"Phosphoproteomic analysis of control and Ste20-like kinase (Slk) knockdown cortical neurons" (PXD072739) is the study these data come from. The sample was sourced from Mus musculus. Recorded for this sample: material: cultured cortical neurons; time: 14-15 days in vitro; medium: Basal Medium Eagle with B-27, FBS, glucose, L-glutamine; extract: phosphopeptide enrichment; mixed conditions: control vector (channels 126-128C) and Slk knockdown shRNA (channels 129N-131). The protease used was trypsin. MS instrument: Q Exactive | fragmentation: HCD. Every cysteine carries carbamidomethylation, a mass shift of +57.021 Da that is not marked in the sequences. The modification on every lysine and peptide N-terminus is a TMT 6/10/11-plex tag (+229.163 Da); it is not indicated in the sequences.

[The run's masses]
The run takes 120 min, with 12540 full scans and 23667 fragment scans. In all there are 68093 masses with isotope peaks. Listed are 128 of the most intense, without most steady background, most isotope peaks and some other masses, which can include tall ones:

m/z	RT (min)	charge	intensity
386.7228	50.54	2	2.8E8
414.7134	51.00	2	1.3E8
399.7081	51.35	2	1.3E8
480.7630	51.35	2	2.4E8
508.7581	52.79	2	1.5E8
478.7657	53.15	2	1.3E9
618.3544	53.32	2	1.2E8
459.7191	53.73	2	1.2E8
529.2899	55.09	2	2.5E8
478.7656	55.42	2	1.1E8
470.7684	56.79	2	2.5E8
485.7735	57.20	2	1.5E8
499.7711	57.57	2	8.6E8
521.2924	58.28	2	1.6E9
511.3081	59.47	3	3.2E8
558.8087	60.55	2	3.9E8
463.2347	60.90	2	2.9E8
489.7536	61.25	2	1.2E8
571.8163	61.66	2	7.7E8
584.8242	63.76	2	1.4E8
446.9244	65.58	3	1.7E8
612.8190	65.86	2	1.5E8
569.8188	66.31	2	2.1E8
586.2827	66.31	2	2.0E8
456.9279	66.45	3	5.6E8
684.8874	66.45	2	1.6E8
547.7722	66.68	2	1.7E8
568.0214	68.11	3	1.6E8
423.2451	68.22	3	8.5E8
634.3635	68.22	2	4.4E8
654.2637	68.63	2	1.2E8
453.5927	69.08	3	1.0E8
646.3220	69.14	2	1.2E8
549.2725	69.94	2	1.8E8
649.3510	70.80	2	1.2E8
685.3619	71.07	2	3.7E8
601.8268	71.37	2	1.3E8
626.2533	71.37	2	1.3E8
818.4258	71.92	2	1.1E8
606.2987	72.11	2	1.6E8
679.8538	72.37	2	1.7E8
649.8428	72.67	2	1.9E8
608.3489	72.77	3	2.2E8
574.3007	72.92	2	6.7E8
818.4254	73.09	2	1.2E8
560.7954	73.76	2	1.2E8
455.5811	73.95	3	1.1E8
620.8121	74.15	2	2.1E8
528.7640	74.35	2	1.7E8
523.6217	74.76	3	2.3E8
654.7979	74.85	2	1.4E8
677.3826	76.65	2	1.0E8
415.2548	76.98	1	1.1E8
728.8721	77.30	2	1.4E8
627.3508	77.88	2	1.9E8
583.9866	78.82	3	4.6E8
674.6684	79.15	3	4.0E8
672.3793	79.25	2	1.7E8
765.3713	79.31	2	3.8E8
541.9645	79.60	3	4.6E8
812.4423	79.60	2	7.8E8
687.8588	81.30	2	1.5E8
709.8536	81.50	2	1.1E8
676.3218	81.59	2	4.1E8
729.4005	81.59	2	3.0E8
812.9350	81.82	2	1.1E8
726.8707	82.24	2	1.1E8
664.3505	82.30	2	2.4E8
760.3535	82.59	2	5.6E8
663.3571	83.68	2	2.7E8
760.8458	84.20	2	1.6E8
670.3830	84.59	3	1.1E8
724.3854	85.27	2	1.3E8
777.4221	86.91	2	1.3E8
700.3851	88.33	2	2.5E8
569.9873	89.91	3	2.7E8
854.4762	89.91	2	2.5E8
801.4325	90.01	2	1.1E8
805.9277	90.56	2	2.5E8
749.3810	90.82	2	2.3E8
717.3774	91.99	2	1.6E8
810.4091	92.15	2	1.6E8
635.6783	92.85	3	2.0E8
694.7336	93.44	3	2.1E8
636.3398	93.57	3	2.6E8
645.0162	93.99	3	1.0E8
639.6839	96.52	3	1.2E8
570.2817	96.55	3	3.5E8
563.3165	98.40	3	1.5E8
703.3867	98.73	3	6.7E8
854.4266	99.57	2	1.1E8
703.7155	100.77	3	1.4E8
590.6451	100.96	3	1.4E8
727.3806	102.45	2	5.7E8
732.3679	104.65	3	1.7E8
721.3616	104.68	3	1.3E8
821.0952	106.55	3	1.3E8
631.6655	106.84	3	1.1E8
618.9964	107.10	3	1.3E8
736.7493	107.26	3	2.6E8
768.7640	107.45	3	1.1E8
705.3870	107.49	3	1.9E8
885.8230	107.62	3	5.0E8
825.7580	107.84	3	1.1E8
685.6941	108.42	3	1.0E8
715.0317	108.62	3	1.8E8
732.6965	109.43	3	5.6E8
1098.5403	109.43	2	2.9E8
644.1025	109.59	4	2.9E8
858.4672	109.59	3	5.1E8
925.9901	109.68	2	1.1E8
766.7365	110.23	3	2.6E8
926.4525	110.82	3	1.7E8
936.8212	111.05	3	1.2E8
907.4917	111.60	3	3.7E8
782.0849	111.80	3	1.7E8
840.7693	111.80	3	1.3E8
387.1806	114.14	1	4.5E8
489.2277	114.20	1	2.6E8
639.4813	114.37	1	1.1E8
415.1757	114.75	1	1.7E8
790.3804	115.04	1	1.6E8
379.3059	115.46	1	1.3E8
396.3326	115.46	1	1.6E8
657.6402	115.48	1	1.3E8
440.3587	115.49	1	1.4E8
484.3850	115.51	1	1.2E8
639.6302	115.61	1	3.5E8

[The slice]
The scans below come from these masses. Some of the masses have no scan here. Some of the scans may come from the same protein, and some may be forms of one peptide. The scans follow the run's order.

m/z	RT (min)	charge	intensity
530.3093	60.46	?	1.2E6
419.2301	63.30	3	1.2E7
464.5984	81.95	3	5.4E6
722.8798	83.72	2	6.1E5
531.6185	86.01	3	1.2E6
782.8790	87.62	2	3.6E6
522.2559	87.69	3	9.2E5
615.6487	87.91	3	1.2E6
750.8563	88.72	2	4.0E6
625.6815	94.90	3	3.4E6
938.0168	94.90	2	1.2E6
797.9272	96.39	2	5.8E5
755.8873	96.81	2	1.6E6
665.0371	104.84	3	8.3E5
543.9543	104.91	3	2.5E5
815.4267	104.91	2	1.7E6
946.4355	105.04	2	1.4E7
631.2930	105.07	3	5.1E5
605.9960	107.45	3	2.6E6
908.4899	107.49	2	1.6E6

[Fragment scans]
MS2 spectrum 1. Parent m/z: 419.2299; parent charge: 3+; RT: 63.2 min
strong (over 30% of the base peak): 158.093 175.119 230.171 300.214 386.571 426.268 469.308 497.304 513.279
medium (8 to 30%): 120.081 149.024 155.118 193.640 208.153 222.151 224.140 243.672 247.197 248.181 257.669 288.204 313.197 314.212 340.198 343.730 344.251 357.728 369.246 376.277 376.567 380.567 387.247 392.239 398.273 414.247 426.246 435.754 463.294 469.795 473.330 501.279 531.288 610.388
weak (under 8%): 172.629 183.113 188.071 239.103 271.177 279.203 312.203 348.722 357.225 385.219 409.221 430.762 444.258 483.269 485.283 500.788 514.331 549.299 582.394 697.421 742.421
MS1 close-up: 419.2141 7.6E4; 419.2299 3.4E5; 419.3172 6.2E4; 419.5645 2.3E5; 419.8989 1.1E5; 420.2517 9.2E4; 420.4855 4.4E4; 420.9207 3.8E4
Fragment matches:
175.119,y1 +R
288.204,y2 +L
193.640,b1^2+ +R
222.151,b2^2+ +G
514.331,b3 +A
257.669,b3^2+
314.212,b4^2+ +L
357.728,b5^2+ +S
158.093,y1-NH3
271.177,y2-NH3
357.225,y3-H2O
444.258,y4-H3PO4
531.288,y5-H3PO4
426.268,b2-NH3
497.304,b3-NH3
610.388,b4-NH3
697.421,b5-NH3
348.722,b5-H2O^2+
392.239,b6-H3PO4^2+
435.754,b7-H3PO4^2+
386.571,precursor-H3PO4^3+
230.171,intact tag
Hits: {"RGALSS[Phospho]SLR": "about even", "RGALSSS[Phospho]LR": "less likely", "RGALS[Phospho]SSLR": "less likely"}
From: IQ motif and SEC7 domain-containing protein 2 (Iqsec2, Q5DU25)

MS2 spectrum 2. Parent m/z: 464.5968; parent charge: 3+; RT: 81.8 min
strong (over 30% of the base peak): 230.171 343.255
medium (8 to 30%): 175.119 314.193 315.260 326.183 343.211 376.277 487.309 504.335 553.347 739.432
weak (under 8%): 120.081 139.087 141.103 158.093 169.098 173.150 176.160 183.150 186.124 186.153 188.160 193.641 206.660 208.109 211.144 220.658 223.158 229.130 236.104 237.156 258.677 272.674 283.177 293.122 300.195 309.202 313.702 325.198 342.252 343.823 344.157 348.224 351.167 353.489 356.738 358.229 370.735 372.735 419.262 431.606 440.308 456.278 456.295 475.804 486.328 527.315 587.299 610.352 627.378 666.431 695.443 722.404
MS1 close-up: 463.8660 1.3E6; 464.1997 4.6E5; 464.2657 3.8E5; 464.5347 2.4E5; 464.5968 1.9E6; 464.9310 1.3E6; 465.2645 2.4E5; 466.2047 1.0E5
Fragment matches:
175.119,y1 +R
343.211,y3 +PA
456.295,y4 +L
553.347,y5 +P
666.431,y6 +L
193.641,b1^2+ +R
237.156,b2^2+ +S
272.674,b3^2+ +A
158.093,y1-NH3
229.130,y2-NH3
325.198,y3-H2O
326.183,y3-NH3
456.278,b2-NH3
527.315,b3-NH3
627.378,b4-H3PO4
314.193,b4-H3PO4^2+
370.735,b5-H3PO4^2+
419.262,b6-H3PO4^2+
475.804,b7-H3PO4^2+
431.606,precursor-H3PO4^3+
230.171,intact tag
Hits: {"RSAT[Phospho]LPLPAR via the M+1 peak": "almost certain"}
From: Sorbin and SH3 domain-containing protein 1 (Sorbs1, Q62417)

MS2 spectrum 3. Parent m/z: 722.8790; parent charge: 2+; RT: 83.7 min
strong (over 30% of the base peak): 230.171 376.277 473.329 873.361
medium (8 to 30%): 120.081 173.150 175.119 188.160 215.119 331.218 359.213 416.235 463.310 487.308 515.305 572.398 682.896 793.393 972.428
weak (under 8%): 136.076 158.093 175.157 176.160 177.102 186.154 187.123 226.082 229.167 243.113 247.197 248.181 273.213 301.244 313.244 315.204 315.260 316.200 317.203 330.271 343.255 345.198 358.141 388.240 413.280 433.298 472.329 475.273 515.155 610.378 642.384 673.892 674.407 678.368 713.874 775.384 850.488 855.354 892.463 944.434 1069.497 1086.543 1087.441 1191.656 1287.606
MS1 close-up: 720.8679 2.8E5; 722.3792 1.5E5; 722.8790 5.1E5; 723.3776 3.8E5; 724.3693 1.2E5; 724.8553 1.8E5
Fragment matches:
376.277,y1 +K
473.329,y2 +P
572.398,y3 +V
1086.543,y7
359.213,b1 +E
416.235,b2 +G
515.305,b3 +V
873.361,b5 +Y[Phospho]D
972.428,b6 +V
855.354,b5-H2O
331.218,a1
388.240,a2
487.308,a3
944.434,a6
673.892,precursor-H3PO4^2+
713.874,precursor-H2O^2+
515.155,internal-GVY[Phospho]D
136.076,imm Y
230.171,intact tag
Hits: {"EGVY[Phospho]DVPK": "almost certain"}
From: Disabled homolog 1 (Dab1, P97318)

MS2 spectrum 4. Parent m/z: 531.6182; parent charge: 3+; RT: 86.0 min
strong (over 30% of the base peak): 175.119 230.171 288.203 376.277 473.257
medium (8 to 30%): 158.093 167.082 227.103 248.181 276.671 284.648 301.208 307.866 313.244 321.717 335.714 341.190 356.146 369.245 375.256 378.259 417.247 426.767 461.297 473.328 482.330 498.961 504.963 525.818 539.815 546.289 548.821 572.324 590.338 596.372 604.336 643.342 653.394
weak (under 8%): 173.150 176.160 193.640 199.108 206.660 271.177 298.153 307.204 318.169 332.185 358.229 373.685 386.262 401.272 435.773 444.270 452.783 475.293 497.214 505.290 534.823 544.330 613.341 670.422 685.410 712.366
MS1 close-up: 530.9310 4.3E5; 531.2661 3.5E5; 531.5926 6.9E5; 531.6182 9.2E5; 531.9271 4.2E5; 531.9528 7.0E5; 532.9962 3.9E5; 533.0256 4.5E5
Fragment matches:
175.119,y1 +R
288.203,y2 +I
417.247,y3 +E
546.289,y4 +E
643.342,y5 +P
193.640,b1^2+ +R
307.204,b3^2+ +IN
670.422,b4 +G
335.714,b4^2+
158.093,y1-NH3
271.177,y2-NH3
712.366,y6-H3PO4
482.330,b2-NH3
596.372,b3-NH3
653.394,b4-NH3
426.767,b6-H3PO4^2+
475.293,b7-H3PO4^2+
539.815,b8-H3PO4^2+
604.336,b9-H3PO4^2+
498.961,precursor-H3PO4^3+
356.146,internal-PEE
230.171,intact tag
Hits: {"RINGLS[Phospho]PEEIR": "almost certain"}
From: Katanin p60 ATPase-containing subunit A-like 1 (Katnal1, Q8K0T4)

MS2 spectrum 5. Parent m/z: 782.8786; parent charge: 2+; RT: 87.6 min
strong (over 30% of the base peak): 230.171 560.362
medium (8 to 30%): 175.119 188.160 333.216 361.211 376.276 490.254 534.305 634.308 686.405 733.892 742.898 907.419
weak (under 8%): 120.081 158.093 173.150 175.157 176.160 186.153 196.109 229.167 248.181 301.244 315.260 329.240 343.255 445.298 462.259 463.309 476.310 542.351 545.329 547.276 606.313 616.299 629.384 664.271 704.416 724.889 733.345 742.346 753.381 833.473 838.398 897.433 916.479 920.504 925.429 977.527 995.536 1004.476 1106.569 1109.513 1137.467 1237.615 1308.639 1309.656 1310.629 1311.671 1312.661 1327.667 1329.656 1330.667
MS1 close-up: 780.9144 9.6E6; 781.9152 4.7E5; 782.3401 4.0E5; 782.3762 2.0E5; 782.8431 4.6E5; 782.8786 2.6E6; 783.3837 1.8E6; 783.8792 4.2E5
Fragment matches:
376.276,y1 +K
463.309,y2 +S
560.362,y3 +P
361.211,b1 +M
490.254,b2 +E
547.276,b3 +G
634.308,b4 +S
838.398,b6 +FG
445.298,y2-H2O
542.351,y3-H2O
629.384,y4-H3PO4
686.405,y5-H3PO4
833.473,y6-H3PO4
920.504,y7-H3PO4
977.527,y8-H3PO4
1106.569,y9-H3PO4
616.299,b4-H2O
907.419,b7-H3PO4
1004.476,b8-H3PO4
333.216,a1
462.259,a2
606.313,a4
733.892,precursor-H3PO4^2+
120.081,imm F
230.171,intact tag
Hits: {"MEGSFGS[Phospho]PSK": "almost certain"}
From: Activating transcription factor 7-interacting protein 1 (Atf7ip, Q7TT18)

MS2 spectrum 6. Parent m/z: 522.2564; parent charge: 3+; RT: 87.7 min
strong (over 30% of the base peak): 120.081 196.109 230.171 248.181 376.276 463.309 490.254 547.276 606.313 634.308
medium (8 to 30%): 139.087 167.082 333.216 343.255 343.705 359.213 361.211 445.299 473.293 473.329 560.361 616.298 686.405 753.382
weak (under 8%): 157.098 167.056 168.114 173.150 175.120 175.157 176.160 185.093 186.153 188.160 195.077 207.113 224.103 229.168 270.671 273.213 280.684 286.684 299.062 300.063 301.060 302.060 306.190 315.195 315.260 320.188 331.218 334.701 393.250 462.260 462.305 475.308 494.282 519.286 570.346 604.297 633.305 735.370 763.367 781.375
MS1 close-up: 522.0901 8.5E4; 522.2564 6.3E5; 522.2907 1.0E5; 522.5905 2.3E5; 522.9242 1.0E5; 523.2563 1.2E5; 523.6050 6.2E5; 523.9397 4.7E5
The same neutral mass as scan 5, in a different charge state and at about the same time. Shared peaks include that scan's b1, b2, b3, b4, y1, y2 and y3.
Fragment matches:
376.276,y1 +K
463.309,y2 +S
560.361,y3 +P
280.684,y3^2+
361.211,b1 +M
490.254,b2 +E
547.276,b3 +G
634.308,b4 +S
781.375,b5 +F
445.299,y2-H2O
315.195,y4-H3PO4^2+
686.405,y5-H3PO4
343.705,y5-H3PO4^2+
616.298,b4-H2O
763.367,b5-H2O
333.216,a1
462.260,a2
519.286,a3
606.313,a4
753.382,a5
157.098,internal-PS-CO
167.082,internal-PS-H2O
185.093,internal-PS
120.081,imm F
230.171,intact tag
Hits: {"MEGSFGS[Phospho]PSK": "almost certain"}
From: Activating transcription factor 7-interacting protein 1 (Atf7ip, Q7TT18)

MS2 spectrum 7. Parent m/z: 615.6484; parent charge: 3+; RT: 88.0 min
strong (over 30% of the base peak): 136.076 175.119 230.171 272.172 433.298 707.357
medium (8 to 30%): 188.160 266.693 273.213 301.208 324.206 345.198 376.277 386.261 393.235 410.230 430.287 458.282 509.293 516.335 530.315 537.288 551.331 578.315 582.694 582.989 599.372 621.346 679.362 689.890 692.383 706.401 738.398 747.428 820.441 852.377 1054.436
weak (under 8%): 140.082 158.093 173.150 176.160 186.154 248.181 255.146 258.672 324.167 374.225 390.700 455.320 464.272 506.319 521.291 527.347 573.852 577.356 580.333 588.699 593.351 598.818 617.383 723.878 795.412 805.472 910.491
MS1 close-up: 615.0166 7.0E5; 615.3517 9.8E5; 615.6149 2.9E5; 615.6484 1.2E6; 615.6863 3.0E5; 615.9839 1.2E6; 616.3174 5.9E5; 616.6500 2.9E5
Fragment matches:
175.119,y1 +R
272.172,y2 +P
301.208,b1 +A
464.272,b2 +Y
521.291,b3 +G
578.315,b4 +G
707.357,b5 +E
820.441,b6 +L
598.818,b9^2+ +YGR
158.093,y1-NH3
255.146,y2-NH3
551.331,y5-H3PO4
723.878,y13-H3PO4^2+
738.398,b12-H3PO4^2+
273.213,a1
679.362,a5
582.989,precursor-H3PO4^3+
136.076,imm Y
230.171,intact tag
Hits: {"AYGGELYGRPLS[Phospho]PR": "almost certain"}
From: TANK-binding kinase 1-binding protein 1 (Tbkbp1, A2A9T0)

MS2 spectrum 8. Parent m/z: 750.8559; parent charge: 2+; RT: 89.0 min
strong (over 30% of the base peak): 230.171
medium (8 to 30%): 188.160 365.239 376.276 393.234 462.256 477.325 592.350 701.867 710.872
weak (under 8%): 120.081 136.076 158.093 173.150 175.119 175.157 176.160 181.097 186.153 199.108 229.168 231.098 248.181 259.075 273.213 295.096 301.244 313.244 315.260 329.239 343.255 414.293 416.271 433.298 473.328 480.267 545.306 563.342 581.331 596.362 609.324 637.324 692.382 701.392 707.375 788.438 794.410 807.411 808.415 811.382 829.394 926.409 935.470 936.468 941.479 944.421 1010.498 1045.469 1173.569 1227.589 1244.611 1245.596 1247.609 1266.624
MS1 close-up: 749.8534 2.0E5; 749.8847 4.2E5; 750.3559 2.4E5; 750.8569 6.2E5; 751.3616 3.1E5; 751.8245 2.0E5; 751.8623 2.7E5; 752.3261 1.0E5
Fragment matches:
376.276,y1 +K
477.325,y2 +T
592.350,y3 +D
707.375,y4 +D
794.410,y5 +S
941.479,y6 +F
393.234,b1 +Y
1010.498,y7-H3PO4
462.256,b2-H3PO4
609.324,b3-H3PO4
811.382,b5-H3PO4
926.409,b6-H3PO4
365.239,a1
701.867,precursor-H3PO4^2+
120.081,imm F
136.076,imm Y
230.171,intact tag
Hits: {"YS[Phospho]FSDDTK": "almost certain"}
From: Sorbin and SH3 domain-containing protein 1 (Sorbs1, Q62417)

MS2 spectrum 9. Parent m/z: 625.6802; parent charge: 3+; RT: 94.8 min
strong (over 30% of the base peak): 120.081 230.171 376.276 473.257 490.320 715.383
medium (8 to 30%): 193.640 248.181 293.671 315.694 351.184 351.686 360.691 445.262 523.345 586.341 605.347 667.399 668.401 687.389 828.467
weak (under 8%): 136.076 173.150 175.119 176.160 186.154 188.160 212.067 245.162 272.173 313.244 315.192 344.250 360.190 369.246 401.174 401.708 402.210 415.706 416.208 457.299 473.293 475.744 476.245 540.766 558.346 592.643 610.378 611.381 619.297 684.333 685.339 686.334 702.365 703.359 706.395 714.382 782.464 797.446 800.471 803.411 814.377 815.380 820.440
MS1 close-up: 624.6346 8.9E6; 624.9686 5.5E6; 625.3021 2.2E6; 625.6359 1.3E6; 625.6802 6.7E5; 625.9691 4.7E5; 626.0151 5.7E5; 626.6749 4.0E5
Fragment matches:
376.276,y1 +K
490.320,y2 +N
605.347,y3 +D
706.395,y4 +T
820.440,y5 +N
473.257,b3 +GGE
586.341,b4 +I
715.383,b5 +E
828.467,b6 +I
473.293,y2-NH3
803.411,y5-NH3
402.210,y5-NH3^2+
445.262,a3
558.346,a4
687.389,a5
800.471,a6
230.171,intact tag
Hits: {"GGEIEILNNTDNK": "almost certain"}
From: Ras GTPase-activating-like protein IQGAP2 (Iqgap2, Q3UQ44)

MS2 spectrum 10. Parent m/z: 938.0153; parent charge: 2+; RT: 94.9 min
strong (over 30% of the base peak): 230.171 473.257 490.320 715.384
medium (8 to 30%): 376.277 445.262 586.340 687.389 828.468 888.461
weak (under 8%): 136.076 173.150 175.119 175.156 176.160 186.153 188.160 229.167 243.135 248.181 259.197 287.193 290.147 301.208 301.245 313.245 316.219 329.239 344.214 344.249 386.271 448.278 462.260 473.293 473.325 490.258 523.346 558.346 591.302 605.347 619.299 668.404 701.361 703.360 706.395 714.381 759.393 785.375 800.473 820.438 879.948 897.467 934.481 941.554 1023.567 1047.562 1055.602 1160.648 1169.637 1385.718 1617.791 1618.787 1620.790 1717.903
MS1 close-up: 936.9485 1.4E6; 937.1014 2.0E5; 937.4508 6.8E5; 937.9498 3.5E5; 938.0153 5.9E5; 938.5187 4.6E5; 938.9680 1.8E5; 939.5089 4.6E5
The same neutral mass as scan 9, at another charge and at about the same time. Shared peaks include that scan's b4, b5, b6, y1, y2, y3, y4 and y5.
Fragment matches:
376.277,y1 +K
490.320,y2 +N
605.347,y3 +D
706.395,y4 +T
820.438,y5 +N
934.481,y6 +N
1047.562,y7 +L
1160.648,y8 +I
287.193,b1 +G
344.214,b2 +G
473.257,b3 +E
586.340,b4 +I
715.384,b5 +E
828.468,b6 +I
941.554,b7 +L
1055.602,b8 +N
1169.637,b9 +N
1385.718,b11 +TD
473.293,y2-NH3
259.197,a1
316.219,a2
445.262,a3
558.346,a4
687.389,a5
800.473,a6
243.135,internal-EI
230.171,intact tag
Hits: {"GGEIEILNNTDNK": "almost certain"}
From: Ras GTPase-activating-like protein IQGAP2 (Iqgap2, Q3UQ44)

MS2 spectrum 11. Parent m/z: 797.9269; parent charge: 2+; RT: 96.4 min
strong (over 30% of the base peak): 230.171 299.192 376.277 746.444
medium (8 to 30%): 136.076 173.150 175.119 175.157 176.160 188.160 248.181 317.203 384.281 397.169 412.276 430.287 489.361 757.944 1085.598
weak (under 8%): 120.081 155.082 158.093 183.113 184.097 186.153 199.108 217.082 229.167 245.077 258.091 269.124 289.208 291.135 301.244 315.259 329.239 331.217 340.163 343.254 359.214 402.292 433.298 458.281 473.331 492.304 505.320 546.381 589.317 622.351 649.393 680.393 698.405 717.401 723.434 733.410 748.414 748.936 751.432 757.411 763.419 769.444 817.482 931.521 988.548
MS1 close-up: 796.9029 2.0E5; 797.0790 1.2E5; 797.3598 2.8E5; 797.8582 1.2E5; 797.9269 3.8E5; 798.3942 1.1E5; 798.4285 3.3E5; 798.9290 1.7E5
Fragment matches:
376.277,y1 +K
489.361,y2 +L
649.393,y3 +C
746.444,y4 +P
817.482,y5 +A
931.521,y6 +N
988.548,y7 +G
1085.598,y8 +P
397.169,b1 +S[Phospho]
412.276,b2-H3PO4
680.393,b5-H3PO4
751.432,b6-H3PO4
748.936,precursor-H3PO4^2+
269.124,internal-PGN
340.163,internal-PGNA
230.171,intact tag
Hits: {"S[Phospho]LPGNAPCLK": "almost certain"}
From: AMP deaminase 2 (Ampd2, Q9DBT5)

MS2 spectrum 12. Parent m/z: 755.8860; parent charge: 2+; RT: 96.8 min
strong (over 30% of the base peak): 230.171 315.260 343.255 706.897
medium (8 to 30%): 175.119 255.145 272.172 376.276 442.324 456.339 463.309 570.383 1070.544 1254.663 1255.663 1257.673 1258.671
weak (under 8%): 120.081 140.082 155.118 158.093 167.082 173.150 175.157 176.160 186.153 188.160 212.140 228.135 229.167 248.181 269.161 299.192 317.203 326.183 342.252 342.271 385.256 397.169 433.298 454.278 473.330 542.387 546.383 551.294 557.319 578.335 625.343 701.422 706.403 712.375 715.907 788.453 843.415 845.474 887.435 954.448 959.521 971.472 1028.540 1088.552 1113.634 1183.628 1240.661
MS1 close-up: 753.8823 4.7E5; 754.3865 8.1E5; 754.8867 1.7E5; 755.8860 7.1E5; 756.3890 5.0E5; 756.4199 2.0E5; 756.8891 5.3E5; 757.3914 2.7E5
Fragment matches:
175.119,y1 +R
272.172,y2 +P
385.256,y3 +L
343.255,b1 +I
442.324,b2 +V
570.383,b3 +Q
701.422,b4 +M
788.453,b5 +S
845.474,b6 +G
959.521,b7 +N
158.093,y1-NH3
255.145,y2-NH3
454.278,y4-H3PO4
625.343,y6-H3PO4
712.375,y7-H3PO4
397.169,y7-NH3^2+
843.415,y8-H3PO4
971.472,y9-H3PO4
1070.544,y10-H3PO4
1028.540,b8-H3PO4
315.260,a1
542.387,a3
706.897,precursor-H3PO4^2+
228.135,internal-VQ
230.171,intact tag
Hits: {"IVQMSGNS[Phospho]LPR": "almost certain"}
From: SAFB-like transcription modulator (Sltm, Q8CH25)

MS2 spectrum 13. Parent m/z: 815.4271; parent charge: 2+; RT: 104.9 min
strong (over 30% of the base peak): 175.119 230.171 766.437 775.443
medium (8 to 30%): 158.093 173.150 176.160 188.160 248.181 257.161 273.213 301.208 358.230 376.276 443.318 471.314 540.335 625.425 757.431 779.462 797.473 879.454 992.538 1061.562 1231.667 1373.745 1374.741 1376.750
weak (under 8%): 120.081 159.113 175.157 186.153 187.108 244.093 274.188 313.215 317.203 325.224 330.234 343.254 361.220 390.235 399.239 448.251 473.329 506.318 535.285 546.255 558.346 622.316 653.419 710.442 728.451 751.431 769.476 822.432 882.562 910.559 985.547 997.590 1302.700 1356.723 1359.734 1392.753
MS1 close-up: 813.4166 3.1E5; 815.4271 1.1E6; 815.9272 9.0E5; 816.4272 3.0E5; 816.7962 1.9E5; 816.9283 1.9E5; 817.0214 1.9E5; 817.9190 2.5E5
Fragment matches:
175.119,y1 +R
274.188,y2 +V
361.220,y3 +S
448.251,y4 +S
535.285,y5 +S
622.316,y6 +S
822.432,y8 +SI
879.454,y9 +G
992.538,y10 +L
301.208,b1 +A
358.230,b2 +G
471.314,b3 +L
158.093,y1-NH3
257.161,y2-NH3
1061.562,y11-H3PO4
1231.667,y13-H3PO4
540.335,b4-H3PO4
653.419,b5-H3PO4
710.442,b6-H3PO4
797.473,b7-H3PO4
910.559,b8-H3PO4
997.590,b9-H3PO4
273.213,a1
330.234,a2
443.318,a3
766.437,precursor-H3PO4^2+
159.113,internal-SV-CO
187.108,internal-SV
230.171,intact tag
Hits: {"AGLS[Phospho]LGSISSSSVR": "almost certain"}
From: Sorbin and SH3 domain-containing protein 1 (Sorbs1, Q62417)

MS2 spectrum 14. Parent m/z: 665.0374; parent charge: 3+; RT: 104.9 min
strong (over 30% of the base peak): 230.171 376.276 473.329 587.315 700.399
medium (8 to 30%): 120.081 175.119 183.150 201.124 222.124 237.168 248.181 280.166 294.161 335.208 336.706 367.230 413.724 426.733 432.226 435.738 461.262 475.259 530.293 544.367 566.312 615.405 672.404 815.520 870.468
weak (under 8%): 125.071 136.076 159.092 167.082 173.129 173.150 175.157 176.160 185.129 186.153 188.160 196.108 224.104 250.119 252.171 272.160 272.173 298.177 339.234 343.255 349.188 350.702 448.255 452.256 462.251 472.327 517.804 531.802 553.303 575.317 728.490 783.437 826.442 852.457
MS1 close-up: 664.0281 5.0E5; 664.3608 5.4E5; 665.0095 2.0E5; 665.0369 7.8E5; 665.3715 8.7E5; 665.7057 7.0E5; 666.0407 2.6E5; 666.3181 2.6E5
Fragment matches:
376.276,y1 +K
473.329,y2 +P
237.168,y2^2+
544.367,y3 +A
615.405,y4 +A
728.490,y5 +L
815.520,y6 +S
367.230,b1 +H
530.293,b2 +Y
587.315,b3 +G
294.161,b3^2+
700.399,b4 +I
350.702,b4^2+
783.437,b5-H2O
870.468,b6-H3PO4
435.738,b6-H3PO4^2+
339.234,a1
672.404,a4
173.129,internal-IS-CO
185.129,internal-LA
201.124,internal-IS
272.160,internal-GIT
280.166,internal-PIS-H2O
298.177,internal-PIS
136.076,imm Y
230.171,intact tag
Hits: {"HYGITS[Phospho]PISLAAPK": "highly likely", "HYGIT[Phospho]SPISLAAPK": "less likely"}
From: Poly(A) polymerase alpha (Papola, Q61183)

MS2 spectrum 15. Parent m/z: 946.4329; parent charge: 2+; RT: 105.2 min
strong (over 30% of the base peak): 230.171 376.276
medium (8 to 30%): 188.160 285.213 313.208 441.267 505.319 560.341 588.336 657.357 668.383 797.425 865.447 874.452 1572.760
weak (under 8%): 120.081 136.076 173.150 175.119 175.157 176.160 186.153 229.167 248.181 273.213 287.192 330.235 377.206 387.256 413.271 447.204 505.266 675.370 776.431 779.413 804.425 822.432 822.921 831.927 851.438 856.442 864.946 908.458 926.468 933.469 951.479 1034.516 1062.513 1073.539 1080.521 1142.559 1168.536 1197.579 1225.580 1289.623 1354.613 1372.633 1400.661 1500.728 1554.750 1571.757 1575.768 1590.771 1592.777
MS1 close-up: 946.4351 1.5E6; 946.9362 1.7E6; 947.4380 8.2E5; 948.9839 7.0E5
Fragment matches:
376.276,y1 +K
505.319,y2 +E
668.383,y3 +Y
797.425,y4 +E
926.468,y5 +E
1073.539,y6 +F
377.206,b1 +M[Oxidation]
505.266,b2 +Q
779.413,y4-H2O
908.458,y5-H2O
1142.559,y7-H3PO4
1289.623,y8-H3PO4
441.267,b2-CH4SO
588.336,b3-CH4SO
120.081,imm F
136.076,imm Y
230.171,intact tag
Hits: {"M[Oxidation]QFS[Phospho]FEEYEK": "almost certain"}
From: IQ motif and SEC7 domain-containing protein 2 (Iqsec2, Q5DU25)

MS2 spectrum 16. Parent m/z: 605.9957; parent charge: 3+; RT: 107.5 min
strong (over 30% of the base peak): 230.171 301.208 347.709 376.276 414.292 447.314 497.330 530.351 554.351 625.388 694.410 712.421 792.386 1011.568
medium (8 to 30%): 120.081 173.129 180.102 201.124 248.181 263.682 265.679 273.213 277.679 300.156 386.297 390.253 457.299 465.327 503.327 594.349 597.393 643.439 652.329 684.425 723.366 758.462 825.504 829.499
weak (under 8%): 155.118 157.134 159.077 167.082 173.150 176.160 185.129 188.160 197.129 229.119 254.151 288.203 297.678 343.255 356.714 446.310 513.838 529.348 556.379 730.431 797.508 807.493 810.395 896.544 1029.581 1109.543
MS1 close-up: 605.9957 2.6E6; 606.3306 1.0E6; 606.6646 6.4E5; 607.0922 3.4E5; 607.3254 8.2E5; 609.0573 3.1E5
Fragment matches:
376.276,y1 +K
447.314,y2 +A
594.349,y3 +M[Oxidation]
297.678,y3^2+
301.208,b1 +A
414.292,b2 +I
652.329,b4 +T[Phospho]G
723.366,b5 +A
810.395,b6 +S
1109.543,b9 +LAD
530.351,y3-CH4SO
265.679,y3-CH4SO^2+
643.439,y4-CH4SO
758.462,y5-CH4SO
829.499,y6-CH4SO
497.330,b3-H3PO4
554.351,b4-H3PO4
625.388,b5-H3PO4
712.421,b6-H3PO4
792.386,b6-H2O
825.504,b7-H3PO4
896.544,b8-H3PO4
1011.568,b9-H3PO4
273.213,a1
386.297,a2
157.134,internal-LA-CO
159.077,internal-AS
173.129,internal-SL-CO
185.129,internal-LA
201.124,internal-SL
229.119,internal-DI
300.156,internal-LAD
230.171,intact tag
Hits: {"AIT[Phospho]GASLADIM[Oxidation]AK": "almost certain"}
From: Large ribosomal subunit protein eL24 (Rpl24, Q8BP67)

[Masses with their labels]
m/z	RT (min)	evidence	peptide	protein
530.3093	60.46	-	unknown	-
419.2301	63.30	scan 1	RGALSS[Phospho]SLR (site uncertain)	Iqsec2
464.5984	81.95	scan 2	RSAT[Phospho]LPLPAR via the M+1 peak	Sorbs1
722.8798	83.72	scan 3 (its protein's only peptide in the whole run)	EGVY[Phospho]DVPK	Dab1 (rests on one peptide)
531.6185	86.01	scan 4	RINGLS[Phospho]PEEIR	Katnal1
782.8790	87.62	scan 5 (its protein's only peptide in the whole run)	MEGSFGS[Phospho]PSK	Atf7ip (rests on one peptide)
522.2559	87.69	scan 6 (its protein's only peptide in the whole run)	MEGSFGS[Phospho]PSK	Atf7ip (rests on one peptide)
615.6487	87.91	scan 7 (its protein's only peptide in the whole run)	AYGGELYGRPLS[Phospho]PR	Tbkbp1 (rests on one peptide)
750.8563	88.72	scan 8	YS[Phospho]FSDDTK	Sorbs1
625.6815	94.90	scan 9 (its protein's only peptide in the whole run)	GGEIEILNNTDNK	Iqgap2 (rests on one peptide)
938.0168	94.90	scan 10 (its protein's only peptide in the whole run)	GGEIEILNNTDNK	Iqgap2 (rests on one peptide)
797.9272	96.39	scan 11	S[Phospho]LPGNAPCLK	Ampd2
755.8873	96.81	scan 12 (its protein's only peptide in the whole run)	IVQMSGNS[Phospho]LPR	Sltm (rests on one peptide)
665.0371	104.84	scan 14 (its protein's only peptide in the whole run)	HYGITS[Phospho]PISLAAPK (site uncertain)	Papola (rests on one peptide)
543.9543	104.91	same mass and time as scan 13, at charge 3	AGLS[Phospho]LGSISSSSVR	Sorbs1
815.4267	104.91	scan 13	AGLS[Phospho]LGSISSSSVR	Sorbs1
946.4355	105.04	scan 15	M[Oxidation]QFS[Phospho]FEEYEK	Iqsec2
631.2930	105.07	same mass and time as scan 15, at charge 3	M[Oxidation]QFS[Phospho]FEEYEK	Iqsec2
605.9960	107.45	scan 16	AIT[Phospho]GASLADIM[Oxidation]AK	Rpl24
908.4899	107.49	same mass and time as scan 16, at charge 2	AIT[Phospho]GASLADIM[Oxidation]AK	Rpl24

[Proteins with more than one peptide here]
- Scans 1 and 15: 2 peptides of IQ motif and SEC7 domain-containing protein 2 (Iqsec2, Q5DU25). These scans cover residues 380-389 and 1127-1135 of its 1478 residues.
- Scans 2, 8 and 13: 3 peptides of Sorbin and SH3 domain-containing protein 1 (Sorbs1, Q62417). These scans cover residues 253-260, 283-292 and 632-645 of its 1290 residues.